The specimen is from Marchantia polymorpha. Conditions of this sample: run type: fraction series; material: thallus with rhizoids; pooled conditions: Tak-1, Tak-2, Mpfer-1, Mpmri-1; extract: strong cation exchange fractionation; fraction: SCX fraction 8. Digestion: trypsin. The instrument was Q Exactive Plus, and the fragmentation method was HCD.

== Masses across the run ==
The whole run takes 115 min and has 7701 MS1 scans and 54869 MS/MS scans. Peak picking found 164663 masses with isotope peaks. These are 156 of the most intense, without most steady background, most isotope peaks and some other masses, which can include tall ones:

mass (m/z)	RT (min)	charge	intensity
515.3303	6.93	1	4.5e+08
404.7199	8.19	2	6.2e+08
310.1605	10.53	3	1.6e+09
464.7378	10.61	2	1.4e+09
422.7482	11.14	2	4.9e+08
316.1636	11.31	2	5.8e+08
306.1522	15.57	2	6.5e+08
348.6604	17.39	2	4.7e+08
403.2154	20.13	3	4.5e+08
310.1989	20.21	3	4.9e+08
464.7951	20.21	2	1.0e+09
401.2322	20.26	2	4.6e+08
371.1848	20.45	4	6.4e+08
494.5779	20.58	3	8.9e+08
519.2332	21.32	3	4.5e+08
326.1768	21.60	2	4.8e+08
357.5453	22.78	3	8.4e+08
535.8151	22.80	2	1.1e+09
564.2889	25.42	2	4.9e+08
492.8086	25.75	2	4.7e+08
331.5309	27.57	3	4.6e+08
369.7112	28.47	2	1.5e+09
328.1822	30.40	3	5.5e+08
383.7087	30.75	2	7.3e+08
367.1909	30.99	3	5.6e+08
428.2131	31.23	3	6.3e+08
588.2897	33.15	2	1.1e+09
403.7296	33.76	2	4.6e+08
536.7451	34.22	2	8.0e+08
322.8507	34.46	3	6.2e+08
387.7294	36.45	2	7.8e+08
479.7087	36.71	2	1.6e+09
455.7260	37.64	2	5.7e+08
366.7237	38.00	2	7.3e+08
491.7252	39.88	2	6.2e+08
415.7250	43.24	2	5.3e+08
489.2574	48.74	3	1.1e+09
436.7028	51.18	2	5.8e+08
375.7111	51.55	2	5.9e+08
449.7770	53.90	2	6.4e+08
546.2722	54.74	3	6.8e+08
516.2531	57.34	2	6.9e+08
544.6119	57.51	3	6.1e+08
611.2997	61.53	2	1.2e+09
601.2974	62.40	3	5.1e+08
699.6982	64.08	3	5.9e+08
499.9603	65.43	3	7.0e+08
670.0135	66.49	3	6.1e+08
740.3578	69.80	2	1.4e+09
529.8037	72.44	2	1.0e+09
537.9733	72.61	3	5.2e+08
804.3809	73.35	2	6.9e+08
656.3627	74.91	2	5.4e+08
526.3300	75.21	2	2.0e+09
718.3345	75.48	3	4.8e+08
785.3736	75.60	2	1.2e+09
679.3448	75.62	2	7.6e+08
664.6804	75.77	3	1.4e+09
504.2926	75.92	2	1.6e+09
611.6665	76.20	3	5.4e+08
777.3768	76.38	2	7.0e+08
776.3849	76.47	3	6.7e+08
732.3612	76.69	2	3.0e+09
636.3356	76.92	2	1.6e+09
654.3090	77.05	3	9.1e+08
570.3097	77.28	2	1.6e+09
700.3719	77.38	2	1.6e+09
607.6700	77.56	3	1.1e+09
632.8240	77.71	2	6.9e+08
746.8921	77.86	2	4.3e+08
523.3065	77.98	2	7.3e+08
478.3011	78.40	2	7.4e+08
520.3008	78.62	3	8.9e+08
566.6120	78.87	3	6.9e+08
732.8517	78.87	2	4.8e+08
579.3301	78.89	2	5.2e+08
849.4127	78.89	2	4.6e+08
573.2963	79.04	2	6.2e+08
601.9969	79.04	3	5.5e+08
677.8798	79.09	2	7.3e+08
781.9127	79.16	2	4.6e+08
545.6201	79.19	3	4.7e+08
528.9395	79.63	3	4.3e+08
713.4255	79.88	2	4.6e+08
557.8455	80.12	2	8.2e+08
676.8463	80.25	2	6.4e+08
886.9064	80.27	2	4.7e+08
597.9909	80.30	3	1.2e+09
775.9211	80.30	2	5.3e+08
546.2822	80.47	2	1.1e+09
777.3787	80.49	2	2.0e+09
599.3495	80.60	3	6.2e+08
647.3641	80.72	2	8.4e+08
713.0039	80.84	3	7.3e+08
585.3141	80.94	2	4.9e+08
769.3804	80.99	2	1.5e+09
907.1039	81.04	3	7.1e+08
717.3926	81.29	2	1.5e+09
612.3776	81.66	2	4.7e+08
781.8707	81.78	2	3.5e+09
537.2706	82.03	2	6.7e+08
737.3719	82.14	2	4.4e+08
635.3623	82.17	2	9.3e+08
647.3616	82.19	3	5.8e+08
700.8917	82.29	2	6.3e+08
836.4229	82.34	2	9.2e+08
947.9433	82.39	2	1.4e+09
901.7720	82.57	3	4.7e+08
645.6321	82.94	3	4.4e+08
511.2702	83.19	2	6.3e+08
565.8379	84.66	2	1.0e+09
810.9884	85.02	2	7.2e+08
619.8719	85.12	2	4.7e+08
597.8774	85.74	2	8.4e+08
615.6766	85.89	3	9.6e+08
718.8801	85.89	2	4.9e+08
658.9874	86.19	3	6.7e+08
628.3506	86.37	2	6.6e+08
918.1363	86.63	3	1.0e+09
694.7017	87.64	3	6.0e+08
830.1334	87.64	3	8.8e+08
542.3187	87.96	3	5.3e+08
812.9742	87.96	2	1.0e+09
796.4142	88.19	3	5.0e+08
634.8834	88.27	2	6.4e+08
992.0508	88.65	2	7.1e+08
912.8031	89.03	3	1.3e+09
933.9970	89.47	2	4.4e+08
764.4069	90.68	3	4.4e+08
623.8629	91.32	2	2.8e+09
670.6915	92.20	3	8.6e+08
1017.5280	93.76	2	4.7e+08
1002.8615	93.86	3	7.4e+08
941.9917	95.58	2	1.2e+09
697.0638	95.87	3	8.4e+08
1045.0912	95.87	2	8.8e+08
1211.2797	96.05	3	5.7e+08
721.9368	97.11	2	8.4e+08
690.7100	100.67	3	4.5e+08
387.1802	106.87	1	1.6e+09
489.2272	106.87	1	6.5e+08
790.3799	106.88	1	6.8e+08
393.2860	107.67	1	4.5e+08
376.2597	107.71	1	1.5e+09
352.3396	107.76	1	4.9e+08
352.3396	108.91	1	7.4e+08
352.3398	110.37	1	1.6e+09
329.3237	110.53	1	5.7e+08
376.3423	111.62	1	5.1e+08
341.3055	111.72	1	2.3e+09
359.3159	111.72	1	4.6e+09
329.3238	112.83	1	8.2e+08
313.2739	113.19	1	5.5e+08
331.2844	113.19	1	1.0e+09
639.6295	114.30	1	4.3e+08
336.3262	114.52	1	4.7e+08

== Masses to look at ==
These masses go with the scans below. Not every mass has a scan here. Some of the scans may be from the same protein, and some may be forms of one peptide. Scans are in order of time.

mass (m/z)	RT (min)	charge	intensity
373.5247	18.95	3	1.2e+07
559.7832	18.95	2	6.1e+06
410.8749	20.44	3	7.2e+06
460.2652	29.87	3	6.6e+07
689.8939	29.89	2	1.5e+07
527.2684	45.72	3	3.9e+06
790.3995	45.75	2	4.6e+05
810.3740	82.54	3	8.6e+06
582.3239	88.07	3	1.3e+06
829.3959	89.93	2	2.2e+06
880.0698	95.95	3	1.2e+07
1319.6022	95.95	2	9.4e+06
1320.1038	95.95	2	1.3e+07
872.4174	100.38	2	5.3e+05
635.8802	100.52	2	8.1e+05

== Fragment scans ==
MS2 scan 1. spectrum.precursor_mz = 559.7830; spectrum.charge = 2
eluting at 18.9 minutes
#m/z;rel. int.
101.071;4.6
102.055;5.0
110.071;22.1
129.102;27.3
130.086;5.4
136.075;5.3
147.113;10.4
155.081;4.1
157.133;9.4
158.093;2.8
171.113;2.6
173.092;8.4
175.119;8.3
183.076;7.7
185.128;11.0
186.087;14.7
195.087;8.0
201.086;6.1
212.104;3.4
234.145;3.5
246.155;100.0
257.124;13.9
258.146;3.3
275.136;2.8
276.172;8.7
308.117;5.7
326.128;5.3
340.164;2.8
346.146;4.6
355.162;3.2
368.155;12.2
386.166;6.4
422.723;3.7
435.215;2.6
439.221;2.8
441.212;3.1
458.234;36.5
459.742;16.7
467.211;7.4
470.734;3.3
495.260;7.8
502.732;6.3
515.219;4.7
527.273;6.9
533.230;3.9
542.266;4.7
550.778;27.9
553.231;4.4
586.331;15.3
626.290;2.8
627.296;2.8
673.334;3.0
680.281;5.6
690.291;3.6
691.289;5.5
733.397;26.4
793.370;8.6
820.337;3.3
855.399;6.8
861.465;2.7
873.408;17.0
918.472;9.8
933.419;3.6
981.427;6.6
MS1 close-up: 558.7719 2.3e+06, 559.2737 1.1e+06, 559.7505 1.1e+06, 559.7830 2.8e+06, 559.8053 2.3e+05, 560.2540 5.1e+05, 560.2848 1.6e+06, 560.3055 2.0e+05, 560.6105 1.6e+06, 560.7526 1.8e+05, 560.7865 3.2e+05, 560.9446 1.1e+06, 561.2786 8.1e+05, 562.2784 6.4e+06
Labelled peaks: 101.071 -> immonium Q | 102.055 -> a1 | 158.093 -> y1-NH3 | 173.092 -> a2 | 175.119 -> y1 | 183.076 -> b2-H2O | 186.087 -> int GQ | 201.086 -> b2 | 246.155 -> y2 | 257.124 -> int AGQ | 276.172 -> int FK | 368.155 -> b4-H2O | 386.166 -> b4 | 441.212 -> y4-NH3 | 458.234 -> y4 | 459.742 -> y8++ | 495.260 -> y9++ | 515.219 -> b5-H2O | 533.230 -> b5 | 550.778 -> p-H2O++ | 586.331 -> y5 | 733.397 -> y6 | 855.399 -> b8-H2O | 873.408 -> b8 | 918.472 -> y8
Possible sequences:
1. EAGQFKPDAR, probability 0.99
From: Alpha-1,4 glucan phosphorylase (AXG93_1335s1250, A0A176W7D3)
Probable co-eluting peptide: HGMPQEYEK, charge 2, m/z 559.75; its peaks: 147.113 -> y1 | 195.087 -> b2 | 326.128 -> b3 | 680.281 -> b6 | 793.370 -> y6 | 981.427 -> y8

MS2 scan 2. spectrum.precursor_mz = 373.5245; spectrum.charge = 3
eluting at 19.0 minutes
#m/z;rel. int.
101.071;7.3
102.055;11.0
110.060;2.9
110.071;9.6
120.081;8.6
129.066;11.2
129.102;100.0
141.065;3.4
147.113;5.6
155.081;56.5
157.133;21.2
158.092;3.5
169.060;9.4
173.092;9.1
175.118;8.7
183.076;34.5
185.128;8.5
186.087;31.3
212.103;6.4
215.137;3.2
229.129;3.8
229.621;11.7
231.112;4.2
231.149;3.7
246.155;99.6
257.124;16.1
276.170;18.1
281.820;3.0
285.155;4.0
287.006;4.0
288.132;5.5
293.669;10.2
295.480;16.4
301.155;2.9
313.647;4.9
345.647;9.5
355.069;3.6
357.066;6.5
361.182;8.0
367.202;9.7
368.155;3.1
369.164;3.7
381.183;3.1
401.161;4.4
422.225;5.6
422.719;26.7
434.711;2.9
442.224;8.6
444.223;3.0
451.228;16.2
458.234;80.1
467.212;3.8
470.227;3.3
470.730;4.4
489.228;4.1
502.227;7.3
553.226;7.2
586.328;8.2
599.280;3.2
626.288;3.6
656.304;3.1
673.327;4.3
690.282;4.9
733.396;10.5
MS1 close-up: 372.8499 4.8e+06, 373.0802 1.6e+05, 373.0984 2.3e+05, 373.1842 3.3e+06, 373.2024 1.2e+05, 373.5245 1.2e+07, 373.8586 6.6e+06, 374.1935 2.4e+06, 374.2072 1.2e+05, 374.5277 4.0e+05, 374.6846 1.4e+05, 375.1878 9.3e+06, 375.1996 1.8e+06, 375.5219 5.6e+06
Same neutral mass as scan 1, at another charge and at about the same time. Shared peaks include scan 1's y1, y2, y4, y5 and y6.
Labelled peaks: 101.071 -> immonium Q | 102.055 -> a1 | 120.081 -> immonium F | 129.066 -> int AG | 158.092 -> y1-NH3 | 173.092 -> a2 | 175.118 -> y1 | 183.076 -> b2-H2O | 186.087 -> int GQ | 229.129 -> y2-NH3 | 229.621 -> y4++ | 246.155 -> y2 | 257.124 -> int AGQ | 276.170 -> int FK | 285.155 -> y5-NH3++ | 293.669 -> y5++ | 361.182 -> y3 | 367.202 -> y6++ | 368.155 -> b4-H2O | 422.225 -> y7-H2O++ | 422.719 -> y7-NH3++ | 451.228 -> y8-NH3++ | 458.234 -> y4 | 586.328 -> y5 | 733.396 -> y6
Possible sequences:
1. EAGQFKPDAR, probability 0.99
From: Alpha-1,4 glucan phosphorylase (AXG93_1335s1250, A0A176W7D3)

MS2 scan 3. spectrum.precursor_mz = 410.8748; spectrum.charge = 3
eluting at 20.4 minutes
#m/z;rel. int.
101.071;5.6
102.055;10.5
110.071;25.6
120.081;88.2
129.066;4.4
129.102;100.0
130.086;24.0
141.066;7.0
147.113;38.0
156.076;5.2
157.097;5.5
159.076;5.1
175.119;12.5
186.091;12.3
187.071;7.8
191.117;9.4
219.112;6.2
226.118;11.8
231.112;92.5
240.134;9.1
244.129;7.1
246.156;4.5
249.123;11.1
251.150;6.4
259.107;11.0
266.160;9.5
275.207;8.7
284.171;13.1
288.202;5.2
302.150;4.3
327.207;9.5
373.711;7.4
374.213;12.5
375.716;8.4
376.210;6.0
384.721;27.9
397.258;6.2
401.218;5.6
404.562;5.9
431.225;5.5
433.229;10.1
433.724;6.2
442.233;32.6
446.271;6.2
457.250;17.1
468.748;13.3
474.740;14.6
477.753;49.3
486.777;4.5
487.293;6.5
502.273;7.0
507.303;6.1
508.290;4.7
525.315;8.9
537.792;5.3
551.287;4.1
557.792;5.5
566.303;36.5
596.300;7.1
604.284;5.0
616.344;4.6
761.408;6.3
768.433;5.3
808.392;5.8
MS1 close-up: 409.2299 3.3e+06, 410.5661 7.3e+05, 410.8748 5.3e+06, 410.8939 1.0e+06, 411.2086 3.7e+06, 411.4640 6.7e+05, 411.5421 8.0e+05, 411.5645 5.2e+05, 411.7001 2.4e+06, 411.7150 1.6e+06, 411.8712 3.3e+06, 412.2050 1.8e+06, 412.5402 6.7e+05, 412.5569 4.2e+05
Labelled peaks: 101.071 -> immonium Q | 102.055 -> a1 | 110.071 -> immonium H | 120.081 -> immonium F | 129.102 -> y1-H2O | 130.086 -> y1-NH3 | 147.113 -> y1 | 159.076 -> int AD-CO | 187.071 -> int AD | 191.117 -> int FA-CO | 219.112 -> int FA | 244.129 -> int DK | 249.123 -> a2 | 251.150 -> int LH | 259.107 -> b2-H2O | 266.160 -> y2-H2O | 284.171 -> y2 | 327.207 -> y5++ | 375.716 -> y6-H2O++ | 376.210 -> y6-NH3++ | 384.721 -> y6++ | 397.258 -> y3 | 433.229 -> y7-H2O++ | 433.724 -> y7-NH3++ | 442.233 -> y7++ | 468.748 -> y8-H2O++ | 477.753 -> y8++ | 507.303 -> y4-H2O | 508.290 -> y4-NH3 | 525.315 -> y4 | 551.287 -> y9++ | 768.433 -> y6
Possible sequences:
1. EFADDKQLHK, probability 0.99
From: Alpha-1,4 glucan phosphorylase (AXG93_1335s1250, A0A176W7D3)

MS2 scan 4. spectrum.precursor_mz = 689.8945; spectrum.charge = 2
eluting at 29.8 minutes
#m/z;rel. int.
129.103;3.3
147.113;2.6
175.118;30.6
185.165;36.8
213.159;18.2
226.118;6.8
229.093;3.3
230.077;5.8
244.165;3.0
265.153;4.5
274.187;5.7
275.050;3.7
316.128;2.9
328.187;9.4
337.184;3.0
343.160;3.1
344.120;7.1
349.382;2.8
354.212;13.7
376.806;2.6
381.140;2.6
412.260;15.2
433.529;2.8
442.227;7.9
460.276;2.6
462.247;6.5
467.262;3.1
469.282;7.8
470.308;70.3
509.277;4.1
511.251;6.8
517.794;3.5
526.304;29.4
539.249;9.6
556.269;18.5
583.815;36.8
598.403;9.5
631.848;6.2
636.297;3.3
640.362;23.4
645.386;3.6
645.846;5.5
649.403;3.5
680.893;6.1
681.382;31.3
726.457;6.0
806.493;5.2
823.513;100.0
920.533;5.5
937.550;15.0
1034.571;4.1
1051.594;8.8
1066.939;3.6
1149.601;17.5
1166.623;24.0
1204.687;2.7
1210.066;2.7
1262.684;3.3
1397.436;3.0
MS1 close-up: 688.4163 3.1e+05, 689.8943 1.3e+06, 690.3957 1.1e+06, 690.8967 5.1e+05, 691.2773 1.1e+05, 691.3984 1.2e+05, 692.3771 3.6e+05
Labelled peaks: 175.118 -> y1 | 185.165 -> a2 | 213.159 -> b2 | 226.118 -> int PQ | 229.093 -> int NN | 230.077 -> int DN | 274.187 -> y2 | 328.187 -> b3 | 343.160 -> int LDN | 344.120 -> int DNN | 354.212 -> int PQK | 412.260 -> y7++ | 442.227 -> b4 | 469.282 -> y8++ | 470.308 -> y4 | 517.794 -> y9-NH3++ | 526.304 -> y9++ | 539.249 -> b5-NH3 | 556.269 -> b5 | 583.815 -> y10++ | 598.403 -> y5 | 631.848 -> y11-NH3++ | 636.297 -> b6-NH3 | 640.362 -> y11++ | 649.403 -> int PQKPVV | 680.893 -> p-H2O++ | 681.382 -> p-NH3++ | 726.457 -> y6 | 806.493 -> y7-NH3 | 823.513 -> y7 | 920.533 -> y8-NH3 | 937.550 -> y8 | 1034.571 -> y9-NH3 | 1051.594 -> y9 | 1149.601 -> y10-NH3 | 1166.623 -> y10 | 1262.684 -> y11-NH3
Possible sequences:
1. VLDNNPQKPVVR, probability 0.99
From: Alpha-1,4 glucan phosphorylase (AXG93_1335s1250, A0A176W7D3)

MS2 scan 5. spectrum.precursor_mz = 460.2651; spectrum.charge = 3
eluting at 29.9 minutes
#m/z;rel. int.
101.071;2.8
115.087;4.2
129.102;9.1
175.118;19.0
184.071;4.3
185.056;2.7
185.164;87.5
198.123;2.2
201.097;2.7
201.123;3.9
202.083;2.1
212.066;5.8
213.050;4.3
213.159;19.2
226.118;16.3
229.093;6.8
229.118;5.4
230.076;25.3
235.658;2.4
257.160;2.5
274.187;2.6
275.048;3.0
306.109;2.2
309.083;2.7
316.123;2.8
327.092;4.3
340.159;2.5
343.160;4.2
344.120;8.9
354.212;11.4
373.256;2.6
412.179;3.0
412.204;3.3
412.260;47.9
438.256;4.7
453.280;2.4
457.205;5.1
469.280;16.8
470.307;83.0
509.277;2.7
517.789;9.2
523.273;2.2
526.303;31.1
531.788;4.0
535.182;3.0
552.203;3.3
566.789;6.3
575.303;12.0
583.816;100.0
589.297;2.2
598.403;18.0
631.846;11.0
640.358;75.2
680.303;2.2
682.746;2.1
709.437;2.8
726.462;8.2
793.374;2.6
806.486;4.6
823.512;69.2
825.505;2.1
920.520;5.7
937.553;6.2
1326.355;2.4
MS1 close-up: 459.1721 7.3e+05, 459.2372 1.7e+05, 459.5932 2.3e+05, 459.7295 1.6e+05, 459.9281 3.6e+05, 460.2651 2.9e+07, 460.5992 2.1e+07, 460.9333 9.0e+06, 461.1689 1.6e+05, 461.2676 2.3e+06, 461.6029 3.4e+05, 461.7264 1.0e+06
Same neutral mass as scan 4, at another charge and at about the same time. The peaks in common include that scan's y6, y7, y7++, y8, y8++, y9++, y10++ and y11++.
Labelled peaks: 101.071 -> immonium Q | 175.118 -> y1 | 185.164 -> a2 | 198.123 -> int PQ-CO | 201.097 -> int NN-CO | 201.123 -> int LD-CO | 202.083 -> int DN-CO | 213.159 -> b2 | 226.118 -> int PQ | 229.093 -> int NN | 229.118 -> int LD | 230.076 -> int DN | 235.658 -> y4++ | 257.160 -> y2-NH3 | 274.187 -> y2 | 340.159 -> int NPQ | 343.160 -> int LDN | 344.120 -> int DNN | 354.212 -> int PQK | 373.256 -> y3 | 412.260 -> y7++ | 453.280 -> y4-NH3 | 457.205 -> int LDNN | 469.280 -> y8++ | 470.307 -> y4 | 517.789 -> y9-NH3++ | 526.303 -> y9++ | 575.303 -> y10-NH3++ | 583.816 -> y10++ | 598.403 -> y5 | 631.846 -> y11-NH3++ | 640.358 -> y11++ | 709.437 -> y6-NH3 | 726.462 -> y6 | 806.486 -> y7-NH3 | 823.512 -> y7 | 920.520 -> y8-NH3 | 937.553 -> y8
Possible sequences:
1. VLDNNPQKPVVR, probability 0.99
From: Alpha-1,4 glucan phosphorylase (AXG93_1335s1250, A0A176W7D3)

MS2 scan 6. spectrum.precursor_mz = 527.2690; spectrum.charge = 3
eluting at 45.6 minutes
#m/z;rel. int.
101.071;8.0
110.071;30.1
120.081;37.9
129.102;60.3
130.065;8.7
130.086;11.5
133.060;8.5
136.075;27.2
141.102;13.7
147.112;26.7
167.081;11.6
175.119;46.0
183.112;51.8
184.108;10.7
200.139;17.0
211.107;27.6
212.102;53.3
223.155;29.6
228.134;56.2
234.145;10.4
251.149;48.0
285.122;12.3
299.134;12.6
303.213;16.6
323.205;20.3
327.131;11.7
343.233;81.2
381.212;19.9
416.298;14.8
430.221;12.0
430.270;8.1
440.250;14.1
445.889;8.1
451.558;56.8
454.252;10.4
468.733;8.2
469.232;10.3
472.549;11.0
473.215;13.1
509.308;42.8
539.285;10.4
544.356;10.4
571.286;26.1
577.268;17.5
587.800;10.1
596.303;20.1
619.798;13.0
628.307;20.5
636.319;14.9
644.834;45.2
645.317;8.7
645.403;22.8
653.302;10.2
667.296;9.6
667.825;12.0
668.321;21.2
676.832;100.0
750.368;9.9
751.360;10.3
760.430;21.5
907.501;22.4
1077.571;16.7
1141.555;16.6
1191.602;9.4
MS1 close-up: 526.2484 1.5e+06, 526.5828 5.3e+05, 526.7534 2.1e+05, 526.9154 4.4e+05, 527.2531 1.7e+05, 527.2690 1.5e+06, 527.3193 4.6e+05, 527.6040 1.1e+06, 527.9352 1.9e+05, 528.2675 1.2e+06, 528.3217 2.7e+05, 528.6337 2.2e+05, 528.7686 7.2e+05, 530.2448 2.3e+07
Labelled peaks: 101.071 -> immonium Q | 120.081 -> immonium F | 175.119 -> y1 | 200.139 -> a2 | 211.107 -> b2-NH3 | 228.134 -> b2 | 299.134 -> int PNS | 303.213 -> y2 | 323.205 -> y5++ | 416.298 -> y3 | 451.558 -> y11+++ | 454.252 -> y7++ | 539.285 -> y9-CH4SO++ | 544.356 -> y4 | 571.286 -> y9++ | 619.798 -> y10-NH3++ | 628.307 -> y10++ | 644.834 -> y11-CH4SO++ | 645.403 -> y5 | 667.825 -> y11-H2O++ | 668.321 -> y11-NH3++ | 676.832 -> y11++ | 760.430 -> y6 | 907.501 -> y7 | 1077.571 -> y9-CH4SO | 1141.555 -> y9 | 1191.602 -> y10-CH4SO
Possible sequences:
1. INPNSM[Oxidation]FDTQIKR, probability 0.99
From: Alpha-1,4 glucan phosphorylase (AXG93_1335s1250, A0A176W7D3)

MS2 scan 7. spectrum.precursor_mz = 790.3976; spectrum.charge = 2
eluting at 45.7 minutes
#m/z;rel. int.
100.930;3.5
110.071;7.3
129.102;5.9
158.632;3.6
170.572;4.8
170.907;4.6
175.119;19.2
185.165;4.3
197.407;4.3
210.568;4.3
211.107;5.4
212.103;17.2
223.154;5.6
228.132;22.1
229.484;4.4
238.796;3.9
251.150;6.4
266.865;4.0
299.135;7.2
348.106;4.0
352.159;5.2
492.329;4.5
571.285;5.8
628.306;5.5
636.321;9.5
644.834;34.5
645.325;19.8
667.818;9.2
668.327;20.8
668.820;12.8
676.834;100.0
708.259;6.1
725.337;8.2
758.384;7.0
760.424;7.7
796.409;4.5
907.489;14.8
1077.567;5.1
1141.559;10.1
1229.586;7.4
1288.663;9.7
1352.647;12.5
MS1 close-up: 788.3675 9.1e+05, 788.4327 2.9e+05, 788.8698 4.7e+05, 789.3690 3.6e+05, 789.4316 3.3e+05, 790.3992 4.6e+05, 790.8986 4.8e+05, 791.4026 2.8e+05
The same neutral mass as scan 6, at another charge and at about the same time. The peaks in common include scan 6's b2, y1, y6, y7, y9, y9++, y10++ and y11++.
Labelled peaks: 175.119 -> y1 | 211.107 -> b2-NH3 | 212.103 -> int NP | 228.132 -> b2 | 299.135 -> int PNS | 571.285 -> y9++ | 628.306 -> y10++ | 644.834 -> y11-CH4SO++ | 667.818 -> y11-H2O++ | 668.327 -> y11-NH3++ | 676.834 -> y11++ | 708.259 -> int PNSM[Oxidation]FD | 725.337 -> y12-NH3++ | 760.424 -> y6 | 907.489 -> y7 | 1077.567 -> y9-CH4SO | 1141.559 -> y9 | 1288.663 -> y11-CH4SO | 1352.647 -> y11
Possible sequences:
1. INPNSM[Oxidation]FDTQIKR, probability 0.99
From: Alpha-1,4 glucan phosphorylase (AXG93_1335s1250, A0A176W7D3)

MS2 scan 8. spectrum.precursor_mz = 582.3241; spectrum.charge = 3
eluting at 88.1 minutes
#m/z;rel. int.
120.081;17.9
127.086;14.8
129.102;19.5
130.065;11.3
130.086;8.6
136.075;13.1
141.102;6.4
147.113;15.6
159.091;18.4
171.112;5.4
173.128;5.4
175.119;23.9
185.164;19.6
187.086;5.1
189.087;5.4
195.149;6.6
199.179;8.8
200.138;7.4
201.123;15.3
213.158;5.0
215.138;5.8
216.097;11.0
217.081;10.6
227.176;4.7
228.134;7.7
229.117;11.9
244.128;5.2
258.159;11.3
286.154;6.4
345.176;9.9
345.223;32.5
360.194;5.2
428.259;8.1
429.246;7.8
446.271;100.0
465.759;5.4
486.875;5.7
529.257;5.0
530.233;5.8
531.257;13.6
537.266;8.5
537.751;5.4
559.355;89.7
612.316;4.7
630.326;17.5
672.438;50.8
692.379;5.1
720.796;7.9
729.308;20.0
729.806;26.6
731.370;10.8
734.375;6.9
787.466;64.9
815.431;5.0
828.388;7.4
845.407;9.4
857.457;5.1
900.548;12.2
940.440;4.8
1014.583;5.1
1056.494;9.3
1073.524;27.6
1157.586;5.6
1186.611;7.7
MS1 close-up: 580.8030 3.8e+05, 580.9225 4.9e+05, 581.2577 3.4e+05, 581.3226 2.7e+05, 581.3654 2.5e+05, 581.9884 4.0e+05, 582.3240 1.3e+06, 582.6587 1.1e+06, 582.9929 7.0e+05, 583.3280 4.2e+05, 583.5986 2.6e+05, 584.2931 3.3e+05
Labelled peaks: 159.091 -> immonium W | 171.112 -> int GL | 173.128 -> int VT-CO | 175.119 -> y1 | 189.087 -> a2 | 199.179 -> int LL-CO | 200.138 -> int NL-CO | 201.123 -> int VT | 215.138 -> int LT | 216.097 -> int TN | 217.081 -> b2 | 227.176 -> int LL | 228.134 -> int NL | 229.117 -> int LD | 244.128 -> int DK | 258.159 -> int WV-CO | 286.154 -> int WV | 345.176 -> b3 | 345.223 -> y3 | 428.259 -> y4-H2O | 429.246 -> y4-NH3 | 446.271 -> y4 | 531.257 -> b4 | 537.266 -> b9++ | 559.355 -> y5 | 612.316 -> b5-H2O | 630.326 -> b5 | 672.438 -> y6 | 692.379 -> y12-NH3++ | 731.370 -> b6 | 787.466 -> y7 | 828.388 -> b7-NH3 | 845.407 -> b7 | 900.548 -> y8 | 1014.583 -> y9 | 1056.494 -> b9-NH3 | 1073.524 -> b9 | 1186.611 -> b10
Possible sequences:
1. TDKWVTNLDLLTGLR, probability 0.99
From: Alpha-1,4 glucan phosphorylase (AXG93_1335s1250, A0A176W7D3)

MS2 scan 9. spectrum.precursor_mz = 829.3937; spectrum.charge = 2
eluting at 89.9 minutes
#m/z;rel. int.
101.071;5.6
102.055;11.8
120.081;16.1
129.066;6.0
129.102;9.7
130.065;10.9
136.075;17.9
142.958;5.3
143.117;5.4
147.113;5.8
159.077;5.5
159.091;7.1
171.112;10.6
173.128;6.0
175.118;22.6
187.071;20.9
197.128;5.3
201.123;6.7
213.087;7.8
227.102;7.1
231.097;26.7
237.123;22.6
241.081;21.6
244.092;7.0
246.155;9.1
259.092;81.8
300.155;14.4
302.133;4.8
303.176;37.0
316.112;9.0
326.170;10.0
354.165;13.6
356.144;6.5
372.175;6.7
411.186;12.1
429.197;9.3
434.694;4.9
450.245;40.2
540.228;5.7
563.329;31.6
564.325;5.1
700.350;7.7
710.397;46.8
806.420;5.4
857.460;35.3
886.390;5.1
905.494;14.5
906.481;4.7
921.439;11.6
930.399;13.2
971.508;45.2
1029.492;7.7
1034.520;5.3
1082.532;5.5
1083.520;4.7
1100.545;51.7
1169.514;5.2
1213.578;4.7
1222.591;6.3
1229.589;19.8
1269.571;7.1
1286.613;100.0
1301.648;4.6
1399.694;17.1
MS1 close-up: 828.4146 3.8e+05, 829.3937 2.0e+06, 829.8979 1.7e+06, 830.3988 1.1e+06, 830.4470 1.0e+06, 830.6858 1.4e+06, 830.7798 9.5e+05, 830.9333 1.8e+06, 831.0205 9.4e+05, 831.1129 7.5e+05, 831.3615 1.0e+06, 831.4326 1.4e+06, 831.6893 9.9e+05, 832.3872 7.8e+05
Labelled peaks: 101.071 -> int GA-CO | 102.055 -> a1 | 120.081 -> immonium F | 129.066 -> int GA | 143.117 -> int IG-CO | 159.077 -> int GE-CO | 171.112 -> int IG | 175.118 -> y1 | 187.071 -> int GE | 231.097 -> a2 | 241.081 -> b2-H2O | 244.092 -> int EN | 246.155 -> y2 | 259.092 -> b2 | 300.155 -> int EIG | 303.176 -> y3 | 316.112 -> int GEE | 354.165 -> b3-H2O | 372.175 -> b3 | 411.186 -> b4-H2O | 429.197 -> b4 | 450.245 -> y4 | 540.228 -> b5-H2O | 563.329 -> y5 | 700.350 -> y12++ | 710.397 -> y6 | 857.460 -> y7 | 971.508 -> y8 | 1082.532 -> y9-H2O | 1083.520 -> y9-NH3 | 1100.545 -> y9 | 1229.589 -> y10 | 1286.613 -> y11 | 1399.694 -> y12
Possible sequences:
1. EEIGEENFFLFGAR, probability 0.99
From: Alpha-1,4 glucan phosphorylase (AXG93_1335s1250, A0A176W7D3)

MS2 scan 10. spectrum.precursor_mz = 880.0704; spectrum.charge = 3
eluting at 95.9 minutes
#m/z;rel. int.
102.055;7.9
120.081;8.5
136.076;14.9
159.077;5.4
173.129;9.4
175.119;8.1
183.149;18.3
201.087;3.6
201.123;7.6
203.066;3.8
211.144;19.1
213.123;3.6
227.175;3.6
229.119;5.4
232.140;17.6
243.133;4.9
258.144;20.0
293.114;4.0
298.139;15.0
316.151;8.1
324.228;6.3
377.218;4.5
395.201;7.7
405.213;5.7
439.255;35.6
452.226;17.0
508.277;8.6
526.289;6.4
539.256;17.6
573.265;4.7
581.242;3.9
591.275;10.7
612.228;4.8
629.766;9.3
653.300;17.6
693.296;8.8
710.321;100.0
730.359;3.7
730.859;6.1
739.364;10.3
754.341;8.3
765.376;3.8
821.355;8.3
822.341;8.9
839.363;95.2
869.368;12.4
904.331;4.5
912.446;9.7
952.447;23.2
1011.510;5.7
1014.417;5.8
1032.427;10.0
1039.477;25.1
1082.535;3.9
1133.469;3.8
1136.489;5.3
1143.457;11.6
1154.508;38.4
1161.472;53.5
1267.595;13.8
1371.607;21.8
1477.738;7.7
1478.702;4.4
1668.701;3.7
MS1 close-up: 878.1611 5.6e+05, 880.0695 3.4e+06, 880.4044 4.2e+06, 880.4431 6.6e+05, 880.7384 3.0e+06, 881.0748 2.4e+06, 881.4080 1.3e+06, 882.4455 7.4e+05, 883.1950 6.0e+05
Labelled peaks: 102.055 -> immonium E | 120.081 -> immonium F | 136.076 -> immonium Y | 159.077 -> b2 | 173.129 -> int SL-CO | 175.119 -> y1 | 183.149 -> int PL-CO | 201.123 -> int SL | 203.066 -> int DS | 211.144 -> int PL | 227.175 -> int LL | 229.119 -> int LD | 232.140 -> y2 | 243.133 -> int LE | 258.144 -> b3 | 293.114 -> int EY | 298.139 -> int LDS-H2O | 316.151 -> int LDS | 324.228 -> int PLL | 377.218 -> a4 | 395.201 -> y3 | 405.213 -> b4 | 439.255 -> int PLLD | 452.226 -> y4 | 526.289 -> int PLLDS | 539.256 -> y5 | 573.265 -> b6-H2O | 591.275 -> b6 | 653.300 -> y6 | 693.296 -> y7-NH3 | 710.321 -> y7 | 730.359 -> y14-H2O++ | 730.859 -> y14-NH3++ | 739.364 -> y14++ | 754.341 -> b7 | 821.355 -> y8-H2O | 822.341 -> y8-NH3 | 839.363 -> y8 | 869.368 -> b8 | 952.447 -> y9 | 1014.417 -> b9-H2O | 1032.427 -> b9 | 1039.477 -> y10 | 1136.489 -> y11-H2O | 1143.457 -> b10-H2O | 1154.508 -> y11 | 1161.472 -> b10 | 1267.595 -> y12 | 1371.607 -> b12 | 1477.738 -> y14
Possible sequences:
1. TGVFGEYDYEPLLDSLEGNSGYGR, probability 0.99
From: Alpha-1,4 glucan phosphorylase (AXG93_1335s1250, A0A176W7D3)

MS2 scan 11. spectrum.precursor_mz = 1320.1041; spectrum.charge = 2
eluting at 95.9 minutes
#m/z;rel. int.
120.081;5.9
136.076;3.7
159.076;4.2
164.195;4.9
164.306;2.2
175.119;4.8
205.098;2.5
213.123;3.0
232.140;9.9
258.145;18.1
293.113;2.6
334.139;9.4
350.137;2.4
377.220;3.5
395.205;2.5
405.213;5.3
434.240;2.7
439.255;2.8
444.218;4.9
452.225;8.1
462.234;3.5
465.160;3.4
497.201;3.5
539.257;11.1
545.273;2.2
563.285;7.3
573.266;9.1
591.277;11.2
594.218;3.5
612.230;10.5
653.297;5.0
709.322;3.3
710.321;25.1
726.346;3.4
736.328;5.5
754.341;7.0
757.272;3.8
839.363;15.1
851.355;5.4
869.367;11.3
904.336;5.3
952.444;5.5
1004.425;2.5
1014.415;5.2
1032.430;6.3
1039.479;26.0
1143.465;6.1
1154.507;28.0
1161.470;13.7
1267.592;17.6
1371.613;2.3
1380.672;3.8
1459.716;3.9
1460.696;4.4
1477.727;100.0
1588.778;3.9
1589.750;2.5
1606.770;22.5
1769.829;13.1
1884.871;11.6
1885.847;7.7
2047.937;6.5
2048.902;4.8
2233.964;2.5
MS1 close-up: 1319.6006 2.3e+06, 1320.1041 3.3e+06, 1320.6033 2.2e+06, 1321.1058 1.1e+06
Labelled peaks: 120.081 -> immonium F | 136.076 -> immonium Y | 159.076 -> b2 | 175.119 -> y1 | 205.098 -> int FG | 232.140 -> y2 | 258.145 -> b3 | 293.113 -> int EY | 334.139 -> int FGE | 350.137 -> int GEY | 377.220 -> a4 | 395.205 -> y3 | 405.213 -> b4 | 434.240 -> a5 | 439.255 -> int PLLD | 452.225 -> y4 | 462.234 -> b5 | 465.160 -> int GEYD | 497.201 -> int FGEY | 539.257 -> y5 | 563.285 -> a6 | 573.266 -> b6-H2O | 591.277 -> b6 | 653.297 -> y6 | 710.321 -> y7 | 726.346 -> a7 | 736.328 -> b7-H2O | 754.341 -> b7 | 839.363 -> y8 | 851.355 -> b8-H2O | 869.367 -> b8 | 952.444 -> y9 | 1014.415 -> b9-H2O | 1032.430 -> b9 | 1039.479 -> y10 | 1143.465 -> b10-H2O | 1154.507 -> y11 | 1161.470 -> b10 | 1267.592 -> y12 | 1371.613 -> b12 | 1380.672 -> y13 | 1459.716 -> y14-H2O | 1460.696 -> y14-NH3 | 1477.727 -> y14 | 1589.750 -> y15-NH3 | 1606.770 -> y15 | 1769.829 -> y16 | 1884.871 -> y17 | 2047.937 -> y18
Possible sequences:
1. TGVFGEYDYEPLLDSLEGNSGYGR with an M+1 precursor, probability 0.99
From: Alpha-1,4 glucan phosphorylase (AXG93_1335s1250, A0A176W7D3)

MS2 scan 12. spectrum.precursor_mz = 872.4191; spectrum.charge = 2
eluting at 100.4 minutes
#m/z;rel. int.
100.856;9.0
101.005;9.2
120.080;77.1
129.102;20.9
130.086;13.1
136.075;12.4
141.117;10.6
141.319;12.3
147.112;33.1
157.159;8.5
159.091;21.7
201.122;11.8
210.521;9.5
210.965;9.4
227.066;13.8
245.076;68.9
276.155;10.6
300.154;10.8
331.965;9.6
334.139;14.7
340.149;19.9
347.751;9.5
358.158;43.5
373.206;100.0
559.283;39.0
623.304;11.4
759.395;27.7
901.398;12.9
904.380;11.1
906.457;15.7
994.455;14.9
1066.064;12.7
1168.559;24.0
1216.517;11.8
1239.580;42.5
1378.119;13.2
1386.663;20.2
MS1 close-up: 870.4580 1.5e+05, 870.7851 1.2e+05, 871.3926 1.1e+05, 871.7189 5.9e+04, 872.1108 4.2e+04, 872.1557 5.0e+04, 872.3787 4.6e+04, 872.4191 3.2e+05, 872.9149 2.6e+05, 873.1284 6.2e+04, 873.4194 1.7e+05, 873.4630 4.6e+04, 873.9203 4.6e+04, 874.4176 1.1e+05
Labelled peaks: 120.080 -> immonium F | 129.102 -> y1-H2O | 130.086 -> y1-NH3 | 147.112 -> y1 | 159.091 -> immonium W | 201.122 -> int SL | 227.066 -> b2-H2O | 245.076 -> b2 | 276.155 -> y2 | 334.139 -> int FAD | 340.149 -> b3-H2O | 358.158 -> b3 | 373.206 -> y3 | 559.283 -> y4 | 759.395 -> y6 | 906.457 -> y7 | 1168.559 -> y9 | 1239.580 -> y10 | 1386.663 -> y11
Possible sequences:
1. EDLFADFFSLWPEK, probability 0.99
From: Alpha-1,4 glucan phosphorylase (AXG93_1335s1250, A0A176W7D3)

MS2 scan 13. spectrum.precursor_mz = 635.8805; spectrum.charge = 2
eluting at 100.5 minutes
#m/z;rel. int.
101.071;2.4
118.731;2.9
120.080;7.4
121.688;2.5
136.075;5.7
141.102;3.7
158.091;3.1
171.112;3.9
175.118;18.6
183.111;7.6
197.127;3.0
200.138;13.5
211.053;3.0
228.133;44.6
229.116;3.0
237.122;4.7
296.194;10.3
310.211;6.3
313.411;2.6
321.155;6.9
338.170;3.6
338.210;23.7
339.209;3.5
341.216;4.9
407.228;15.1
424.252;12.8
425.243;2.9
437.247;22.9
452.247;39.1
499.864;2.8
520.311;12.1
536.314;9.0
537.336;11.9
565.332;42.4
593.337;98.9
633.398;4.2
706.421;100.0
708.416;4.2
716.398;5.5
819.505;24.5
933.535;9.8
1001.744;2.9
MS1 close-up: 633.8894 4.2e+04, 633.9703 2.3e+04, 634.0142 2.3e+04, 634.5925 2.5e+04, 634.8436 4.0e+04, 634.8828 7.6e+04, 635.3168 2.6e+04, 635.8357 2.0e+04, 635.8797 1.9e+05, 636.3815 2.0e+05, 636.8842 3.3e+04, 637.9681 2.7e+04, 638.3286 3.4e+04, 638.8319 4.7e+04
Labelled peaks: 101.071 -> immonium Q | 136.075 -> immonium Y | 158.091 -> y1-NH3 | 171.112 -> int LG | 175.118 -> y1 | 197.127 -> a2 | 200.138 -> int LN-CO | 228.133 -> int LN | 310.211 -> a3 | 321.155 -> y2-NH3 | 341.216 -> int LLN | 424.252 -> a4 | 437.247 -> y3 | 452.247 -> b4 | 536.314 -> y4 | 537.336 -> a5 | 565.332 -> b5 | 593.337 -> y5 | 706.421 -> y6 | 819.505 -> y7
Possible sequences:
1. [Gln->pyro-Glu]-QLLNILGVVYR, probability 0.99
From: Alpha-1,4 glucan phosphorylase (AXG93_1335s1250, A0A176W7D3)

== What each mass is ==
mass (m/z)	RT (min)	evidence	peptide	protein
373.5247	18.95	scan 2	EAGQFKPDAR	Alpha-1,4 glucan phosphorylase (A0A176W7D3)
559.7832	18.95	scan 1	EAGQFKPDAR	Alpha-1,4 glucan phosphorylase (A0A176W7D3)
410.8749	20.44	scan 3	EFADDKQLHK	Alpha-1,4 glucan phosphorylase (A0A176W7D3)
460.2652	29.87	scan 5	VLDNNPQKPVVR	Alpha-1,4 glucan phosphorylase (A0A176W7D3)
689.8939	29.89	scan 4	VLDNNPQKPVVR	Alpha-1,4 glucan phosphorylase (A0A176W7D3)
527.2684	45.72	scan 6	INPNSM[Oxidation]FDTQIKR	Alpha-1,4 glucan phosphorylase (A0A176W7D3)
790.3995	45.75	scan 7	INPNSM[Oxidation]FDTQIKR	Alpha-1,4 glucan phosphorylase (A0A176W7D3)
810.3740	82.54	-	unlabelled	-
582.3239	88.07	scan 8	TDKWVTNLDLLTGLR	Alpha-1,4 glucan phosphorylase (A0A176W7D3)
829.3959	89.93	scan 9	EEIGEENFFLFGAR	Alpha-1,4 glucan phosphorylase (A0A176W7D3)
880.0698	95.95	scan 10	TGVFGEYDYEPLLDSLEGNSGYGR	Alpha-1,4 glucan phosphorylase (A0A176W7D3)
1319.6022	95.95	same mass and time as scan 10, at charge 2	TGVFGEYDYEPLLDSLEGNSGYGR	Alpha-1,4 glucan phosphorylase (A0A176W7D3)
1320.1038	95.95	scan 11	TGVFGEYDYEPLLDSLEGNSGYGR with an M+1 precursor	Alpha-1,4 glucan phosphorylase (A0A176W7D3)
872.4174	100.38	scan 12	EDLFADFFSLWPEK	Alpha-1,4 glucan phosphorylase (A0A176W7D3)
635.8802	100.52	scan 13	[Gln->pyro-Glu]-QLLNILGVVYR	Alpha-1,4 glucan phosphorylase (A0A176W7D3)

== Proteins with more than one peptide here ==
- Scans 1, 2, 3, 4, 5, 6, 7, 8, 9, 10, 11, 12 and 13: 9 peptides of Alpha-1,4 glucan phosphorylase (AXG93_1335s1250, A0A176W7D3). These scans cover residues 440-451, 476-489, 520-544, 569-581, 588-598, 716-729, 741-750 and 760-783 of its 849 residues.